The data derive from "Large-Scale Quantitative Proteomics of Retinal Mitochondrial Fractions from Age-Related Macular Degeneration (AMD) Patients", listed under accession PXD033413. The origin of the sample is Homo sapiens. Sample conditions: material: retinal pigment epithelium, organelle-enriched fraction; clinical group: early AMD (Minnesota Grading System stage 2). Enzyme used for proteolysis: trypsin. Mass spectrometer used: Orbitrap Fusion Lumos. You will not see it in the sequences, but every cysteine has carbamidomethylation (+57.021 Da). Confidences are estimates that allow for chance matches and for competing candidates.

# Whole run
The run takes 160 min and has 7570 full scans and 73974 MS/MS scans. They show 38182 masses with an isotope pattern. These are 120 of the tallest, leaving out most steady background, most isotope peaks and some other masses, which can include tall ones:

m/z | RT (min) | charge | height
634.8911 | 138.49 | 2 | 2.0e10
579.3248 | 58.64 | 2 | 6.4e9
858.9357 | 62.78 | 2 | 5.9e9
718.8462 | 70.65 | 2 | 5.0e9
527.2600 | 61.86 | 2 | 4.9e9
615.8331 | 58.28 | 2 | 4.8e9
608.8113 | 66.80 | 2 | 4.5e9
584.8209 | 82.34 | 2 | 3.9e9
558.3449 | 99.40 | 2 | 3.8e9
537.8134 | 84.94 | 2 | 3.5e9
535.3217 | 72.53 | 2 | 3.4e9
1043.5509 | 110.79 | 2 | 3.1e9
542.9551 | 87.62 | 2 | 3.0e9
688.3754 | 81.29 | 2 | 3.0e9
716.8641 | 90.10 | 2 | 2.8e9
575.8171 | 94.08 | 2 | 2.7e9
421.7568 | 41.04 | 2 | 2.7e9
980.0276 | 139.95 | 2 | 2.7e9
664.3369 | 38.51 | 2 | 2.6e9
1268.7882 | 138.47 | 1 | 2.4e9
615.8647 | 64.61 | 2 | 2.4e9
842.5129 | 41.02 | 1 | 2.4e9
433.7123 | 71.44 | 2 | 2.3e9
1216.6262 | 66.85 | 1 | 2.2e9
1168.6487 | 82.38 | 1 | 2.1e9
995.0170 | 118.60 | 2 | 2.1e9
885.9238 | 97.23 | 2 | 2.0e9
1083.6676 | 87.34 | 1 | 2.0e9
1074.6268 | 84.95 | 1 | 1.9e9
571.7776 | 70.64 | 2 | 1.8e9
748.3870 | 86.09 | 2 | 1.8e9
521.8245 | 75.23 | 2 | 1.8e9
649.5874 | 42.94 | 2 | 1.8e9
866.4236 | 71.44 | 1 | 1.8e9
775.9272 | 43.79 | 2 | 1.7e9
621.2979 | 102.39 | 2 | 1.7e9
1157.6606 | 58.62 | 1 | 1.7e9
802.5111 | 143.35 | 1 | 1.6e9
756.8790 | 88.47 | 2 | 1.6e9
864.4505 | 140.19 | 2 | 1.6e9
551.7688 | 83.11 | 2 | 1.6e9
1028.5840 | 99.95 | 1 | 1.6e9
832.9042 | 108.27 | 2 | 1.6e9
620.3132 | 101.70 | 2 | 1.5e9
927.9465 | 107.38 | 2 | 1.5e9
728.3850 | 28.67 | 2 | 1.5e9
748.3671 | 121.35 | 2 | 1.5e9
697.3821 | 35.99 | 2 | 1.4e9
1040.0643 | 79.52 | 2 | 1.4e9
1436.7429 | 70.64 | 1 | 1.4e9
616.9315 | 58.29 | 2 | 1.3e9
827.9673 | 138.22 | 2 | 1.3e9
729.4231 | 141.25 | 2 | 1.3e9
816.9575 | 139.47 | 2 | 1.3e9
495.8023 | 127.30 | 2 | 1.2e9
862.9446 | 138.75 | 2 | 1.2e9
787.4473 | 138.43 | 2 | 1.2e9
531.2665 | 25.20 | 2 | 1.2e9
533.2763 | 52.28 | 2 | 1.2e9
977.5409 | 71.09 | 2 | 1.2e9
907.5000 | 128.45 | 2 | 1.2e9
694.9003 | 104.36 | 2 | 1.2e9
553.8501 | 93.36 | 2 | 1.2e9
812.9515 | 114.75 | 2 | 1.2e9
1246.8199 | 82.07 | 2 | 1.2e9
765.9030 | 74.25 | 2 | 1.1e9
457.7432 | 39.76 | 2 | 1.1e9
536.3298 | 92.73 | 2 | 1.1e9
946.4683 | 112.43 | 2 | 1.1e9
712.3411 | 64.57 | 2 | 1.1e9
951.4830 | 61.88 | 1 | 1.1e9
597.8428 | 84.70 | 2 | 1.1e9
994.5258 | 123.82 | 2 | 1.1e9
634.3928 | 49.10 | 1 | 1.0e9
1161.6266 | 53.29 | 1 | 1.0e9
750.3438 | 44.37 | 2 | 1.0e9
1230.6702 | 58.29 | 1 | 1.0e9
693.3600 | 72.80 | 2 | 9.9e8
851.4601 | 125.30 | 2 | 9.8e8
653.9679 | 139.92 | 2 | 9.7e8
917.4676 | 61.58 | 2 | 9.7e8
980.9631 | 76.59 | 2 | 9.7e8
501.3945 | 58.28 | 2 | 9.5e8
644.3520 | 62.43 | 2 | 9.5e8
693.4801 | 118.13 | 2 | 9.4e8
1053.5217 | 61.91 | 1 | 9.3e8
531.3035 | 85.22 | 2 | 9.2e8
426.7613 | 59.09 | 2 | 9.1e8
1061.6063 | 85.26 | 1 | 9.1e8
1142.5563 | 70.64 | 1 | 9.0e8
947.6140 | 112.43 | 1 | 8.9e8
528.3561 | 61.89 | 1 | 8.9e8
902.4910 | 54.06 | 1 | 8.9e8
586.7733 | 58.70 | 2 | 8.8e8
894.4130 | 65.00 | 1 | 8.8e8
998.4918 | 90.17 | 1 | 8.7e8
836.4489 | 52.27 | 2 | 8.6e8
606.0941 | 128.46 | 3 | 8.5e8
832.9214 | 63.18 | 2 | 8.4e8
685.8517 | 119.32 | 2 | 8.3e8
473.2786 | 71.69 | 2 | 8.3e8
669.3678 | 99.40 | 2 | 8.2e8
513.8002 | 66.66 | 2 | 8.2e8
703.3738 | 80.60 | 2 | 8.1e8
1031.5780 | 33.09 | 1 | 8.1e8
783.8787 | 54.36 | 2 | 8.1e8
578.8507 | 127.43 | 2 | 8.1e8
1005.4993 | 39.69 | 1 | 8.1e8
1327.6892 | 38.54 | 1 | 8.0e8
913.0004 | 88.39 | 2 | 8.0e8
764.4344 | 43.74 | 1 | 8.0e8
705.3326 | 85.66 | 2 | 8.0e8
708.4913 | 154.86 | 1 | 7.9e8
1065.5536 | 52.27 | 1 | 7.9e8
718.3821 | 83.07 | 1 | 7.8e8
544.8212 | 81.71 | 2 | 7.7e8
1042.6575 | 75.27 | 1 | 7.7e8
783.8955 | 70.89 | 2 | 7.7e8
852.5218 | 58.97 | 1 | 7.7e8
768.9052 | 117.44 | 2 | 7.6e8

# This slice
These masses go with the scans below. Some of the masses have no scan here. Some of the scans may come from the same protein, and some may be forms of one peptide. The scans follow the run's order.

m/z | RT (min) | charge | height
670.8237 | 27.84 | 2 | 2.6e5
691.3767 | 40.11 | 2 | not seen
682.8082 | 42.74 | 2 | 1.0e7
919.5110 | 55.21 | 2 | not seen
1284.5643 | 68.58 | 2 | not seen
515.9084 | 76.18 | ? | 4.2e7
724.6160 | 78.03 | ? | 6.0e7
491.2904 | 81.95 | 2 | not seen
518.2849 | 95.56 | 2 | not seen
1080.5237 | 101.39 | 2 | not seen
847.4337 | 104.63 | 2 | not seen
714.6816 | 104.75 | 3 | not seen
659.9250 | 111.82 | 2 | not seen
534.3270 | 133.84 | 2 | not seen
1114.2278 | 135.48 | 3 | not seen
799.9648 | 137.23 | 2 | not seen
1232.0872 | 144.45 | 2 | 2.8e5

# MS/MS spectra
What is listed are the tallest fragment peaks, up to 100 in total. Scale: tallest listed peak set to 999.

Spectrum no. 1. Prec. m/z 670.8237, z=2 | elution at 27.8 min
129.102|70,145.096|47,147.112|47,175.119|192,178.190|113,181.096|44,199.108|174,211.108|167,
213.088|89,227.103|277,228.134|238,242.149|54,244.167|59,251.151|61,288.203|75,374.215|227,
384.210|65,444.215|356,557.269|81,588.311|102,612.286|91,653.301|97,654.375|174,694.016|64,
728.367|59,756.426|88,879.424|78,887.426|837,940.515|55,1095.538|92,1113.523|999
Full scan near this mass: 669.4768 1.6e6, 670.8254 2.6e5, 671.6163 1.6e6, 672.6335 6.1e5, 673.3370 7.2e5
Sequence: VQPEPSDVDGAAR
Estimated probability: 0.90
Other possibilities: none found
Source protein: Photoreceptor disk component PRCD (PRCD, Q00LT1)
Assigned peaks:
175.119 → y1
199.108 → internal PE-CO
211.108 → b2-NH3
227.103 → internal PE
228.134 → b2
374.215 → y4
444.215 → y9++
557.269 → y11++
588.311 → y6
612.286 → y12-H2O++
887.426 → y9
1113.523 → y11

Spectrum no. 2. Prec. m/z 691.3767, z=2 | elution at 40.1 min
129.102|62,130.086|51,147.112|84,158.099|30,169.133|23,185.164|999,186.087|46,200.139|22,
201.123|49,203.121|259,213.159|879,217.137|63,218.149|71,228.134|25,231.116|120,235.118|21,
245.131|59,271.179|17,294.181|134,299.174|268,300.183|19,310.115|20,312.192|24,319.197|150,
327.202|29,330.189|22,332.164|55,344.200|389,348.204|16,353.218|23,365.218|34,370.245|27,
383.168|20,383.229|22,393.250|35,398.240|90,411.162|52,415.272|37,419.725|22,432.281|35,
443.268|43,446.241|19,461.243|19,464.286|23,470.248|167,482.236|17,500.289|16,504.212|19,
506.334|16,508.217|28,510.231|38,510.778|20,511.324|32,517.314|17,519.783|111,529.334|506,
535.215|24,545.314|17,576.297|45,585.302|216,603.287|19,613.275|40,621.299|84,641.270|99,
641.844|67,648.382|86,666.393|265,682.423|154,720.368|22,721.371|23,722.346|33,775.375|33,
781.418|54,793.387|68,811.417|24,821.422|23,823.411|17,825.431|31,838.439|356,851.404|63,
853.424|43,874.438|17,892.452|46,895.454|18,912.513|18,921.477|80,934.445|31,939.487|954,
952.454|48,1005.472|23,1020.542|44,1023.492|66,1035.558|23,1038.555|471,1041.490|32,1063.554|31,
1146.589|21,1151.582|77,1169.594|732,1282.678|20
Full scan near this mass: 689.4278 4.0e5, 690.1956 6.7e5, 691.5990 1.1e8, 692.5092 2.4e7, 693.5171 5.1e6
Sequence: VIMVTGDHPITAK
Estimated probability: 0.99
Other possibilities: none found
Source protein: Sodium/potassium-transporting ATPase subunit alpha-1 (ATP1A1, P05023) (or a close relative)
Assigned peaks:
129.102 → y1-H2O
130.086 → y1-NH3
147.112 → y1
185.164 → a2
200.139 → y2-H2O
201.123 → y2-NH3
203.121 → internal MV-CO
213.159 → b2
217.137 → internal IM-CO
218.149 → y2
231.116 → internal MV
235.118 → internal HP
245.131 → internal IM
294.181 → internal PIT-H2O
310.115 → internal GDH
312.192 → internal PIT
319.197 → y3
332.164 → internal MVT
344.200 → b3
348.204 → internal HPI
383.229 → internal PITA
411.162 → internal TGDH
415.272 → a4
419.725 → y8++
432.281 → y4
443.268 → b4
461.243 → y9-H2O++
470.248 → y9++
510.778 → y10-H2O++
511.324 → y5-H2O
519.783 → y10++
529.334 → y5
576.297 → y11-H2O++
585.302 → y11++
641.844 → y12++
648.382 → y6-H2O
666.393 → y6
781.418 → y7
821.422 → y8-NH3
825.431 → a8
838.439 → y8
853.424 → b8
921.477 → y9-H2O
939.487 → y9
1020.542 → y10-H2O
1035.558 → a10
1038.555 → y10
1063.554 → b10
1146.589 → b11-H2O
1151.582 → y11-H2O
1169.594 → y11
1282.678 → y12

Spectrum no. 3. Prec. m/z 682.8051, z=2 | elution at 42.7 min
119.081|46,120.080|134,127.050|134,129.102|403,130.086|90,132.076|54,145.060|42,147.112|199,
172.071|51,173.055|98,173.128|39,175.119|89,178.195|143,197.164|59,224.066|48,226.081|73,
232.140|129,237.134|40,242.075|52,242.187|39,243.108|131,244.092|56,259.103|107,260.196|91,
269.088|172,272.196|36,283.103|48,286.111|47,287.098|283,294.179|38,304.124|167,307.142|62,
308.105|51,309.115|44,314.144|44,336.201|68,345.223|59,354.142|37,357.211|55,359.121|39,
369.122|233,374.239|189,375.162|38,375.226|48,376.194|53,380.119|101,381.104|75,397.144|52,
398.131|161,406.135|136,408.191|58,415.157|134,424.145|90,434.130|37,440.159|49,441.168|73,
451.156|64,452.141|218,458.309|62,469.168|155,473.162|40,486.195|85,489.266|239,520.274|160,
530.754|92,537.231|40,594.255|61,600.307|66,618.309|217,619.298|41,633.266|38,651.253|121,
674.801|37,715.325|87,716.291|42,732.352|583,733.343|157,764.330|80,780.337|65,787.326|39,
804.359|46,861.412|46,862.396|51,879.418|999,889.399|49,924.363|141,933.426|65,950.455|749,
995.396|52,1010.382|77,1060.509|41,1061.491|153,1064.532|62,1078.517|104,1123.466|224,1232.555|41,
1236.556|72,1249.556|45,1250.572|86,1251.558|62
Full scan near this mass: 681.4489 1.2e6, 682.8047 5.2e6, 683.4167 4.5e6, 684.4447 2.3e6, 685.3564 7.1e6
Sequence: N(deam)GNQAFNEDNLK
Estimated probability: 0.90
Other possibilities: NGN(deam)QAFNEDNLK (0.05)
Positional isomers that this scan does not fully resolve.
Source protein: Ragulator complex protein LAMTOR2 (LAMTOR2, Q9Y2Q5)
Assigned peaks (top candidate):
120.080 → imm(F)
129.102 → y1-H2O
130.086 → y1-NH3
145.060 → a2
147.112 → y1
172.071 → internal GN
173.055 → b2
226.081 → internal NE-H2O
242.187 → y2-H2O
243.108 → internal NQ
244.092 → internal NE
259.103 → a3
260.196 → y2
269.088 → b3-H2O
287.098 → b3
314.144 → internal NQA
357.211 → y3-NH3
359.121 → internal NED
374.239 → y3
397.144 → b4-H2O
398.131 → b4-NH3
415.157 → b4
469.168 → b5-NH3
473.162 → internal NEDN
486.195 → b5
489.266 → y4
530.754 → y9-H2O++
618.309 → y5
633.266 → b6
715.325 → y6-NH3
732.352 → y6
861.412 → y7-H2O
862.396 → y7-NH3
879.418 → y7
933.426 → y8-NH3
950.455 → y8
1060.509 → y9-H2O
1061.491 → y9-NH3
1078.517 → y9
1232.555 → y11-NH3

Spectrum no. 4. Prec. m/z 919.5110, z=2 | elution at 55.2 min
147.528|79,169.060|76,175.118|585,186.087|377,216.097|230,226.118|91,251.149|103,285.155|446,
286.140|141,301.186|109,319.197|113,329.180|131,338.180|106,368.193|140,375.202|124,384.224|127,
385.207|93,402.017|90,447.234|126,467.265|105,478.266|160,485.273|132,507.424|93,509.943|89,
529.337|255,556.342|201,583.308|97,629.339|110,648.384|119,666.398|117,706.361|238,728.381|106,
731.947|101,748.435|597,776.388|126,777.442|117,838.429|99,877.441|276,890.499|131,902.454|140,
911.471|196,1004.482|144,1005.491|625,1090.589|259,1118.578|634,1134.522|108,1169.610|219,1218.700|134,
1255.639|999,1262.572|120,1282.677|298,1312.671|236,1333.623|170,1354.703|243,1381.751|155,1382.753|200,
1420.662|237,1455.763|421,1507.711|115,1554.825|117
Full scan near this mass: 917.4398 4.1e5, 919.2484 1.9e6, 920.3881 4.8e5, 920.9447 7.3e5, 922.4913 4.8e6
Relative to scan 2, the neutral mass is about 456.27 Da heavier. The peaks in common include scan 2's y3, y5, y6, y8, y11 and y12.
Sequence: SAGIKVIMVTGDHPITAK
Estimated probability: 0.99
Other possibilities: none found
Source protein: Sodium/potassium-transporting ATPase subunit alpha-1 (ATP1A1, P05023) (or a close relative)
Assigned peaks:
216.097 → b3
301.186 → y3-H2O
319.197 → y3
329.180 → b4
529.337 → y5
556.342 → b6
648.384 → y6-H2O
666.398 → y6
838.429 → y8
1169.610 → y11
1282.677 → y12
1381.751 → y13
1382.753 → y13 iso1

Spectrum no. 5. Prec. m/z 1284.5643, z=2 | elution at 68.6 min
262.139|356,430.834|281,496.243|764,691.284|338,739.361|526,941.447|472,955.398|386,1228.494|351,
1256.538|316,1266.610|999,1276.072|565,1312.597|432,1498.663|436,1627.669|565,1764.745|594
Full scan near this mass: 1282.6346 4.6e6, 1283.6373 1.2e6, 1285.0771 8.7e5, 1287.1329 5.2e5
Sequence: WFDNQIHEADTTENQSGVSFDK
Estimated probability: 0.90
Other possibilities: none found
Source protein: Sodium/potassium-transporting ATPase subunit alpha-1 (ATP1A1, P05023)
Assigned peaks:
262.139 → y2
496.243 → y4
691.284 → b5
739.361 → y7
1256.538 → b10
1312.597 → y12
1498.663 → y14
1764.745 → y16

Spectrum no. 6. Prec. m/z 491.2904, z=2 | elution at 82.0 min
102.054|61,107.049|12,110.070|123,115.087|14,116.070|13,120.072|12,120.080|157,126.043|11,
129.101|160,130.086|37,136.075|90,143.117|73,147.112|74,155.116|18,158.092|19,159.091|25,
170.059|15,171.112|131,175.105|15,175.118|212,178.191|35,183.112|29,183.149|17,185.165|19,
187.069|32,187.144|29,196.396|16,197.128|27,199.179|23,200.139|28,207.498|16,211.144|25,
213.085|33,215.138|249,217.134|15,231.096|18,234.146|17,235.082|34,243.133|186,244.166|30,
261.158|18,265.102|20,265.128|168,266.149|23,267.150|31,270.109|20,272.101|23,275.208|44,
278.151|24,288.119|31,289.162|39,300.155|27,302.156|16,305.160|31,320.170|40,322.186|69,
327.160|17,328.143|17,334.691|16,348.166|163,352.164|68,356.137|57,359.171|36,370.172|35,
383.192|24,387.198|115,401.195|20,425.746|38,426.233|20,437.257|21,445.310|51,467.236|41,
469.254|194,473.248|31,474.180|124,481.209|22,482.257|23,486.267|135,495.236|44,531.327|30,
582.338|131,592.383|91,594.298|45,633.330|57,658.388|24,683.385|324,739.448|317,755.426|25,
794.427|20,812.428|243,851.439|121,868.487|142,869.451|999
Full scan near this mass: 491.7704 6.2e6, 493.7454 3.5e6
Sequence: unknown

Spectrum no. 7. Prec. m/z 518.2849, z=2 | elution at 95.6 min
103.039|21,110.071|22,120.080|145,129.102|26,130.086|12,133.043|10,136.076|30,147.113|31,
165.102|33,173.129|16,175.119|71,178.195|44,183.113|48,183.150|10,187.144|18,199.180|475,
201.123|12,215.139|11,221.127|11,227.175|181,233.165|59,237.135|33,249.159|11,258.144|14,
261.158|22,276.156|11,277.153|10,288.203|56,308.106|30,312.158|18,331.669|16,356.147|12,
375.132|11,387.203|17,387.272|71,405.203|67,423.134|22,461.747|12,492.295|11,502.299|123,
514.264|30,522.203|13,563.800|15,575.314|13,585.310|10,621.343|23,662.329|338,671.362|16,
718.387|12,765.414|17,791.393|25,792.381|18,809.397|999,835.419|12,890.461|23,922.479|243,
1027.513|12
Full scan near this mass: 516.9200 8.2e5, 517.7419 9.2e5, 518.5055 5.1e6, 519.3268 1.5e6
Sequence: ILFCDVLR
Estimated probability: 0.99
Other possibilities: none found
Source protein: 1-phosphatidylinositol 4,5-bisphosphate phosphodiesterase delta-1 (PLCD1, P51178)
Assigned peaks:
120.080 → imm(F)
133.043 → imm(C(cam))
175.119 → y1
199.180 → a2
227.175 → b2
233.165 → internal LF-CO
261.158 → internal LF
288.203 → y2
308.106 → internal FC
331.669 → y5++
375.132 → internal CDV
387.272 → y3
405.203 → y6++
423.134 → internal FCD
461.747 → y7++
502.299 → y4
522.203 → internal FCDV
662.329 → y5
791.393 → y6-H2O
809.397 → y6
922.479 → y7

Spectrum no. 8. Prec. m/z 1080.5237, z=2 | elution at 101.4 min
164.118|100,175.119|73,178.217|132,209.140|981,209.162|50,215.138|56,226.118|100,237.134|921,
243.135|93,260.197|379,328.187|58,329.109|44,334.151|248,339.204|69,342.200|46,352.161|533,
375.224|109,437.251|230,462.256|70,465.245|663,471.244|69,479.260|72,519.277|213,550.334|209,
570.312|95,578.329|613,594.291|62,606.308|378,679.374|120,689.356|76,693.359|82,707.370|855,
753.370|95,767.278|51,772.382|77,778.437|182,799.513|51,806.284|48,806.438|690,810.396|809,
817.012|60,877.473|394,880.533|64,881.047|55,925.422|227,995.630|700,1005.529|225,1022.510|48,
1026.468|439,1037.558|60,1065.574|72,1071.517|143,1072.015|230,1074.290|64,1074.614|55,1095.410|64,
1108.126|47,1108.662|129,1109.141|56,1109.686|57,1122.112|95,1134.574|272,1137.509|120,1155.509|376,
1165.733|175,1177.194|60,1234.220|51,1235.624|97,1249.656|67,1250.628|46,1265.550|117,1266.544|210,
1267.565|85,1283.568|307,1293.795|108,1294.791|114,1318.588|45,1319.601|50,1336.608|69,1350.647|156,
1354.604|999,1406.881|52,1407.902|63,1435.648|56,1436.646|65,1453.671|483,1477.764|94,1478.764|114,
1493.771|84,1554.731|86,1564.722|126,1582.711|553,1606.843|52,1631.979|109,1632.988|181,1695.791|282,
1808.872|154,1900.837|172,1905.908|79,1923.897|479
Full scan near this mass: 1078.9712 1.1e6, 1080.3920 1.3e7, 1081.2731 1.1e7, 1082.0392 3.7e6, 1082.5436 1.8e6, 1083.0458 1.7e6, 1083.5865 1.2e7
Sequence: HVDLLEVAQETDGFSGSDLK
Estimated probability: 0.99
Other possibilities: none found
Source protein: Outer mitochondrial transmembrane helix translocase (ATAD1, Q8NBU5)
Assigned peaks:
209.140 → a2
215.138 → internal LE-CO
237.134 → b2
243.135 → internal LE
260.197 → y2
328.187 → internal VDL
334.151 → b3-H2O
342.200 → internal DLL
352.161 → b3
375.224 → y3
437.251 → a4
462.256 → y4
465.245 → b4
471.244 → internal DLLE
519.277 → y5
550.334 → a5
578.329 → b5
606.308 → y6
679.374 → a6
689.356 → b6-H2O
707.370 → b6
753.370 → y7
778.437 → a7
806.438 → b7
810.396 → y8
877.473 → b8
925.422 → y9
1005.529 → b9
1026.468 → y10
1071.517 → p-H2O++
1072.015 → p-NH3++
1134.574 → b10
1137.509 → y11-H2O
1155.509 → y11
1235.624 → b11
1265.550 → y12-H2O
1266.544 → y12-NH3
1283.568 → y12
1336.608 → y13-H2O
1350.647 → b12
1354.604 → y13
1435.648 → y14-H2O
1436.646 → y14-NH3
1453.671 → y14
1554.731 → b14
1564.722 → y15-H2O
1582.711 → y15
1695.791 → y16
1808.872 → y17
1900.837 → b18
1905.908 → y18-H2O
1923.897 → y18

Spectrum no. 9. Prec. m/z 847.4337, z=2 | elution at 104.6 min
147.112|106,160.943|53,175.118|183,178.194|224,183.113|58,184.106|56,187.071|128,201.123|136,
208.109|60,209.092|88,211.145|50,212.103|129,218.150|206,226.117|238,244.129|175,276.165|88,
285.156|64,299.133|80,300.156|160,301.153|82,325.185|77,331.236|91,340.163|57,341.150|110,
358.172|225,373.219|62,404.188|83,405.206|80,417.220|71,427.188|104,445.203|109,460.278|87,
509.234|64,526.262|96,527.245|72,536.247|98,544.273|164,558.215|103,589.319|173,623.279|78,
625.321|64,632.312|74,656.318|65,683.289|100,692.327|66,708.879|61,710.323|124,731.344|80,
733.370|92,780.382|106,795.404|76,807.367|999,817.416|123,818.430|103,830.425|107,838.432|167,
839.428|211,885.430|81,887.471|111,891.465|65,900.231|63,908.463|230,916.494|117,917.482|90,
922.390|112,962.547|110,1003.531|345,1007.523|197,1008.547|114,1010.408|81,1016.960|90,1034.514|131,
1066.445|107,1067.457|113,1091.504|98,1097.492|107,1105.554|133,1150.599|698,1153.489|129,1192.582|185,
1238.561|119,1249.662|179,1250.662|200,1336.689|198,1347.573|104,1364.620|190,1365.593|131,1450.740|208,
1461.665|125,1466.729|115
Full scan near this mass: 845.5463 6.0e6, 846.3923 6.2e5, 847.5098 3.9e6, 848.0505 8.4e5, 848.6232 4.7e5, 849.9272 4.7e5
Sequence: DKNSVFSVLDEEIAK
Estimated probability: 0.99
Other possibilities: none found
Source protein: Microtubule-actin cross-linking factor 1, isoforms 1/2/3/4/5 (MACF1, Q9UPN3)
Assigned peaks:
147.112 → y1
201.123 → y2-NH3
218.150 → y2
226.117 → b2-H2O
244.129 → b2
301.153 → internal NSV
331.236 → y3
340.163 → b3-H2O
341.150 → b3-NH3
358.172 → b3
445.203 → b4
460.278 → y4
526.262 → b5-H2O
527.245 → b5-NH3
544.273 → b5
589.319 → y5
838.432 → p-H2O++
916.494 → y8
1003.531 → y9
1105.554 → b10
1150.599 → y10
1249.662 → y11
1250.662 → y11 iso1
1336.689 → y12
1450.740 → y13
Probable second peptide in the scan: GELLGCFGLTEPNSGSDPSSMETR, 3+, precursor 847.71. Ions: y1 175.118, b2 187.071, y2 276.165, b3 300.156, y3 405.206, y4 536.247, y5 623.279, y7 807.367, y8 922.390, y10 1066.445

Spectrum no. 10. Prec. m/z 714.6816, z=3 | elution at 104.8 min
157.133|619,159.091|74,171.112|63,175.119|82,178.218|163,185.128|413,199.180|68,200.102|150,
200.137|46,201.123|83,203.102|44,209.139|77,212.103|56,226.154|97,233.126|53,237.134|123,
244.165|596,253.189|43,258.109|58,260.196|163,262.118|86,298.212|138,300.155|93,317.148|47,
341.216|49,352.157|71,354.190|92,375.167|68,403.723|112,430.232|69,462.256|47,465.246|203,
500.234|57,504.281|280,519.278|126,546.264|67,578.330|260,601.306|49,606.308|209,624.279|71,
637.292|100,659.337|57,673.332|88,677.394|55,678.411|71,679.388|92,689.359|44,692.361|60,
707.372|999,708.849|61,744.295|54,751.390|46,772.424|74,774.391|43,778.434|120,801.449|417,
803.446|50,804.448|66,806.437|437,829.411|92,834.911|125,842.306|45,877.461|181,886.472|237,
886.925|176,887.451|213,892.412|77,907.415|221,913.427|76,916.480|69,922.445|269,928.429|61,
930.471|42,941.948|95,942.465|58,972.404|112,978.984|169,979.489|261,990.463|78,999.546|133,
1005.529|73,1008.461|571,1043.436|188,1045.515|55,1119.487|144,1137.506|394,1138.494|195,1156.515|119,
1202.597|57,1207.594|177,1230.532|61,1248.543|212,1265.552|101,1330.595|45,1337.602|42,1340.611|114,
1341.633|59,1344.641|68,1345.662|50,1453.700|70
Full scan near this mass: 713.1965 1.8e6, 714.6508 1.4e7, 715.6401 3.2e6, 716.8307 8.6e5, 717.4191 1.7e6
Compared with scan 8, the neutral mass is about 18.01 Da lighter. Shared peaks include that scan's b5, b6, b7, b9, y2, y4, y5 and y6. Shifted by that mass: that scan's y9 to 907.415, y10 to 1008.461, y11 to 1137.506, y12 to 1265.552.
Sequence: HVDLLEVAQETD(-h2o)GFSGSDLK
Estimated probability: 0.85
Other possibilities: none found
Source protein: Outer mitochondrial transmembrane helix translocase (ATAD1, Q8NBU5)
Assigned peaks:
209.139 → a2
233.126 → b4++
237.134 → b2
260.196 → y2
300.155 → internal EVA
352.157 → b3
354.190 → b6++
403.723 → b7++
430.232 → b8-H2O++
462.256 → y4
465.246 → b4
519.278 → y5
578.330 → b5
606.308 → y6
624.279 → y12-H2O++
689.359 → b6-H2O
707.372 → b6
806.437 → b7
907.415 → y9
1005.529 → b9
1008.461 → y10
1119.487 → y11-H2O
1137.506 → y11
1248.543 → y12-NH3
1265.552 → y12

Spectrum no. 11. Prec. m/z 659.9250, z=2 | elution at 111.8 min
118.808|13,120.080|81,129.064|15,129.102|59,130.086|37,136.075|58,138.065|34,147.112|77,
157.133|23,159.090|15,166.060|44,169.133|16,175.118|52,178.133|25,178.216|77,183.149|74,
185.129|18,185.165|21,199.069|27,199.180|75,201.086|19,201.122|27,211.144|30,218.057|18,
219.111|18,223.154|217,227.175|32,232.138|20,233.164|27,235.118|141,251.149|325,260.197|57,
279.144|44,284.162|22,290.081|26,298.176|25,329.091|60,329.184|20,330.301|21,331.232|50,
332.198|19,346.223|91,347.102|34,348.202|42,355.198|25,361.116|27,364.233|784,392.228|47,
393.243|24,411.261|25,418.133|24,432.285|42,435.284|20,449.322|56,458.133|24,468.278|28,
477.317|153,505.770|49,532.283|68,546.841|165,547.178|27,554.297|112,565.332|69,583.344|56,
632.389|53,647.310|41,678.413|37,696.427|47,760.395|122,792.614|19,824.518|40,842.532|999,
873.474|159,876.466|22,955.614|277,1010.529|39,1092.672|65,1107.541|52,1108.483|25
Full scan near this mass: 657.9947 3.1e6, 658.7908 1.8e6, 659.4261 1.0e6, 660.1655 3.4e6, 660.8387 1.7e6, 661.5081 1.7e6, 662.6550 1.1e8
Sequence: LLHLPLSLTALK
Estimated probability: 0.99
Other possibilities: none found
Source protein: Leucine-rich repeat-containing protein 1 (LRRC1, Q9BTT6)
Assigned peaks:
129.102 → y1-H2O
130.086 → y1-NH3
147.112 → y1
157.133 → internal AL-CO
183.149 → internal LP-CO
185.129 → internal AL
199.180 → a2
201.122 → internal LS
211.144 → internal LP
223.154 → internal LH-CO
227.175 → b2
251.149 → internal LH
260.197 → y2
298.176 → internal PLS
331.232 → y3
346.223 → b3-H2O
348.202 → internal HLP
364.233 → b3
411.261 → internal LPLS
432.285 → y4
435.284 → b8-H2O++
449.322 → a4
477.317 → b4
546.841 → y10++
583.344 → internal PLSLTA
824.518 → y8-H2O
842.532 → y8
955.614 → y9
1092.672 → y10

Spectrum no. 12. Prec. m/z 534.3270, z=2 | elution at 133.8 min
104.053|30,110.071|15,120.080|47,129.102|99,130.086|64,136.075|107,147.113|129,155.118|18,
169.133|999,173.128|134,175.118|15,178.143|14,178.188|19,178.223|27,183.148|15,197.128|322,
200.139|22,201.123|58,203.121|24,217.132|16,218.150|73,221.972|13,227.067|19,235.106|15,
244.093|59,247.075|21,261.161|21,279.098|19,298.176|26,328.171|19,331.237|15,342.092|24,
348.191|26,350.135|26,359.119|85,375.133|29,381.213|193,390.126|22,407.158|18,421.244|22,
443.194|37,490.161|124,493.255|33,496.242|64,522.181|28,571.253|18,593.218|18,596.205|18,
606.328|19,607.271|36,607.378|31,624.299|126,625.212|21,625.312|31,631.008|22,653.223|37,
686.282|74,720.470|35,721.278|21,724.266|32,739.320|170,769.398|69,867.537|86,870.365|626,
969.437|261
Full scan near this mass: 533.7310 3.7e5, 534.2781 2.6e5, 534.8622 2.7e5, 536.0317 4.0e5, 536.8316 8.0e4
Sequence: SLFLLYALK
Estimated probability: 0.85
Other possibilities: none found
Source protein: Bifunctional apoptosis regulator (BFAR, Q9NZS9)
Assigned peaks:
120.080 → imm(F)
129.102 → y1-H2O
130.086 → y1-NH3
136.075 → imm(Y)
147.113 → y1
173.128 → a2
201.123 → b2
331.237 → y3
348.191 → b3
607.378 → y5
720.470 → y6
867.537 → y7

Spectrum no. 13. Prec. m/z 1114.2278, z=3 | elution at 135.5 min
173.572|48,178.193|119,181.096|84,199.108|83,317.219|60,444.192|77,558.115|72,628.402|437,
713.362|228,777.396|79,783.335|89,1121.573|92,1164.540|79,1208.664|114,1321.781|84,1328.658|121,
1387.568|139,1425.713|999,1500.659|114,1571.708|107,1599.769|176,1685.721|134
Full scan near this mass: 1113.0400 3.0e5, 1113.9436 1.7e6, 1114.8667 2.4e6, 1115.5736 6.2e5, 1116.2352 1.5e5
Sequence: VISPTGNEAMVPSVCFLIPPPNKDAIEMASR
Estimated probability: 0.60
Other possibilities: none found
Source protein: Microtubule-actin cross-linking factor 1, isoforms 1/2/3/4/5 (MACF1, Q9UPN3), if the peptide is right
Assigned peaks:
181.096 → internal PT-H2O
199.108 → internal PT
444.192 → internal PSVC
713.362 → y13++
777.396 → y7
1121.573 → y20++
1328.658 → y12
1425.713 → y13

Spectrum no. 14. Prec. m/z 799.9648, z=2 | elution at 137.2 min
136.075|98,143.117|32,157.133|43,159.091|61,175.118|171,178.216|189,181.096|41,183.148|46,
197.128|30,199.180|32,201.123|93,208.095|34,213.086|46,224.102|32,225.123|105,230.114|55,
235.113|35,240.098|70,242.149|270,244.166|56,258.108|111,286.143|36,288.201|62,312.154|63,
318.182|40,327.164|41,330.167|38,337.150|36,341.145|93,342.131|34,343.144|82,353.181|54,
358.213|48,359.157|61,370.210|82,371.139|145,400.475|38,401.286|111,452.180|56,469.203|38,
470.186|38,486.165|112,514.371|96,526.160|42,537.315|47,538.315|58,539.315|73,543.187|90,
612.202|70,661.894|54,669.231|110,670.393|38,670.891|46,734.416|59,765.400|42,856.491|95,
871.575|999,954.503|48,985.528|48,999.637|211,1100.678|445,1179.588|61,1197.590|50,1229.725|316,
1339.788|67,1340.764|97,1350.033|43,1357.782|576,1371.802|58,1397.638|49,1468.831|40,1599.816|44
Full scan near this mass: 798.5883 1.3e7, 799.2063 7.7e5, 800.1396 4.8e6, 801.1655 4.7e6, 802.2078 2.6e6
Sequence: LQQETQPFLLLLR
Estimated probability: 0.99
Other possibilities: none found
Source protein: Cullin-9 (CUL9, Q8IWT3)
Assigned peaks:
175.118 → y1
225.123 → b2-NH3
230.114 → internal TQ
240.098 → internal QE-H2O
242.149 → b2
258.108 → internal QE
288.201 → y2
327.164 → internal TQP
341.145 → internal QET-H2O
353.181 → b3-NH3
358.213 → internal PFL
359.157 → internal QET
370.210 → b3
401.286 → y3
514.371 → y4
670.393 → y11-H2O++
670.891 → y11-H2O++ iso1
734.416 → y12-H2O++
871.575 → y7
999.637 → y8
1100.678 → y9
1229.725 → y10
1340.764 → y11-NH3
1357.782 → y11

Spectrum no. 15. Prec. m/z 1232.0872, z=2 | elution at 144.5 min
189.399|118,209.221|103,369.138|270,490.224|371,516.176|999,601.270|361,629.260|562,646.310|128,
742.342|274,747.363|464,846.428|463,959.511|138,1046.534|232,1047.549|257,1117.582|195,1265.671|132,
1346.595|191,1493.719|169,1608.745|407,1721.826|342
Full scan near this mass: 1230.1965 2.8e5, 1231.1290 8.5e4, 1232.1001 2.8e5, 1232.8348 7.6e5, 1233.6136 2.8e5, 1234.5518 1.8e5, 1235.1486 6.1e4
Sequence: (pyro)-QAADM(ox)ILLDDNFASIVTGVEEGR
Estimated probability: 0.99
Other possibilities: none found
Source protein: Sodium/potassium-transporting ATPase subunit alpha-1 (ATP1A1, P05023) (or a close relative)
Assigned peaks:
369.138 → b4
490.224 → y4
516.176 → b5
629.260 → b6
646.310 → y6
742.342 → b7
747.363 → y7
846.428 → y8
959.511 → y9
1046.534 → y10
1117.582 → y11
1346.595 → b12
1493.719 → y14
1608.745 → y15
1721.826 → y16

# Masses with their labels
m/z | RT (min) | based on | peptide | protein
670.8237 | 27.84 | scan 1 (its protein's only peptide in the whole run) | VQPEPSDVDGAAR | PRCD (rests on one peptide)
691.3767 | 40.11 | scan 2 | VIMVTGDHPITAK | ATP1A1 (or a close relative)
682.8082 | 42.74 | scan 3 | N(deam)GNQAFNEDNLK (site uncertain) | LAMTOR2
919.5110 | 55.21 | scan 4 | SAGIKVIMVTGDHPITAK | ATP1A1 (or a close relative)
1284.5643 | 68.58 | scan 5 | WFDNQIHEADTTENQSGVSFDK | ATP1A1
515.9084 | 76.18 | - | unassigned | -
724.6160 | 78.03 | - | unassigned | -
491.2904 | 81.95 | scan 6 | unassigned | -
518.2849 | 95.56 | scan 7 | ILFCDVLR | PLCD1
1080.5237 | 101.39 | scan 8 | HVDLLEVAQETDGFSGSDLK | ATAD1
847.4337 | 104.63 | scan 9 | DKNSVFSVLDEEIAK | MACF1
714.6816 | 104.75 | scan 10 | HVDLLEVAQETD(-h2o)GFSGSDLK | ATAD1
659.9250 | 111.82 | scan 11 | LLHLPLSLTALK | LRRC1
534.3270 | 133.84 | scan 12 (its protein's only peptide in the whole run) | SLFLLYALK | BFAR (rests on one peptide)
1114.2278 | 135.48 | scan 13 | VISPTGNEAMVPSVCFLIPPPNKDAIEMASR (uncertain) | MACF1, if the peptide is right
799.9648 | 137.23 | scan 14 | LQQETQPFLLLLR | CUL9
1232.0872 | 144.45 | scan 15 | (pyro)-QAADM(ox)ILLDDNFASIVTGVEEGR | ATP1A1 (or a close relative)

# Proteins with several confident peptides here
- Scans 2, 4, 5 and 15: 4 peptides of Sodium/potassium-transporting ATPase subunit alpha-1 (ATP1A1, P05023). These scans cover residues 392-413, 608-625 and 744-766 of its 1023 residues. 3 of the peptides could also come from a close relative.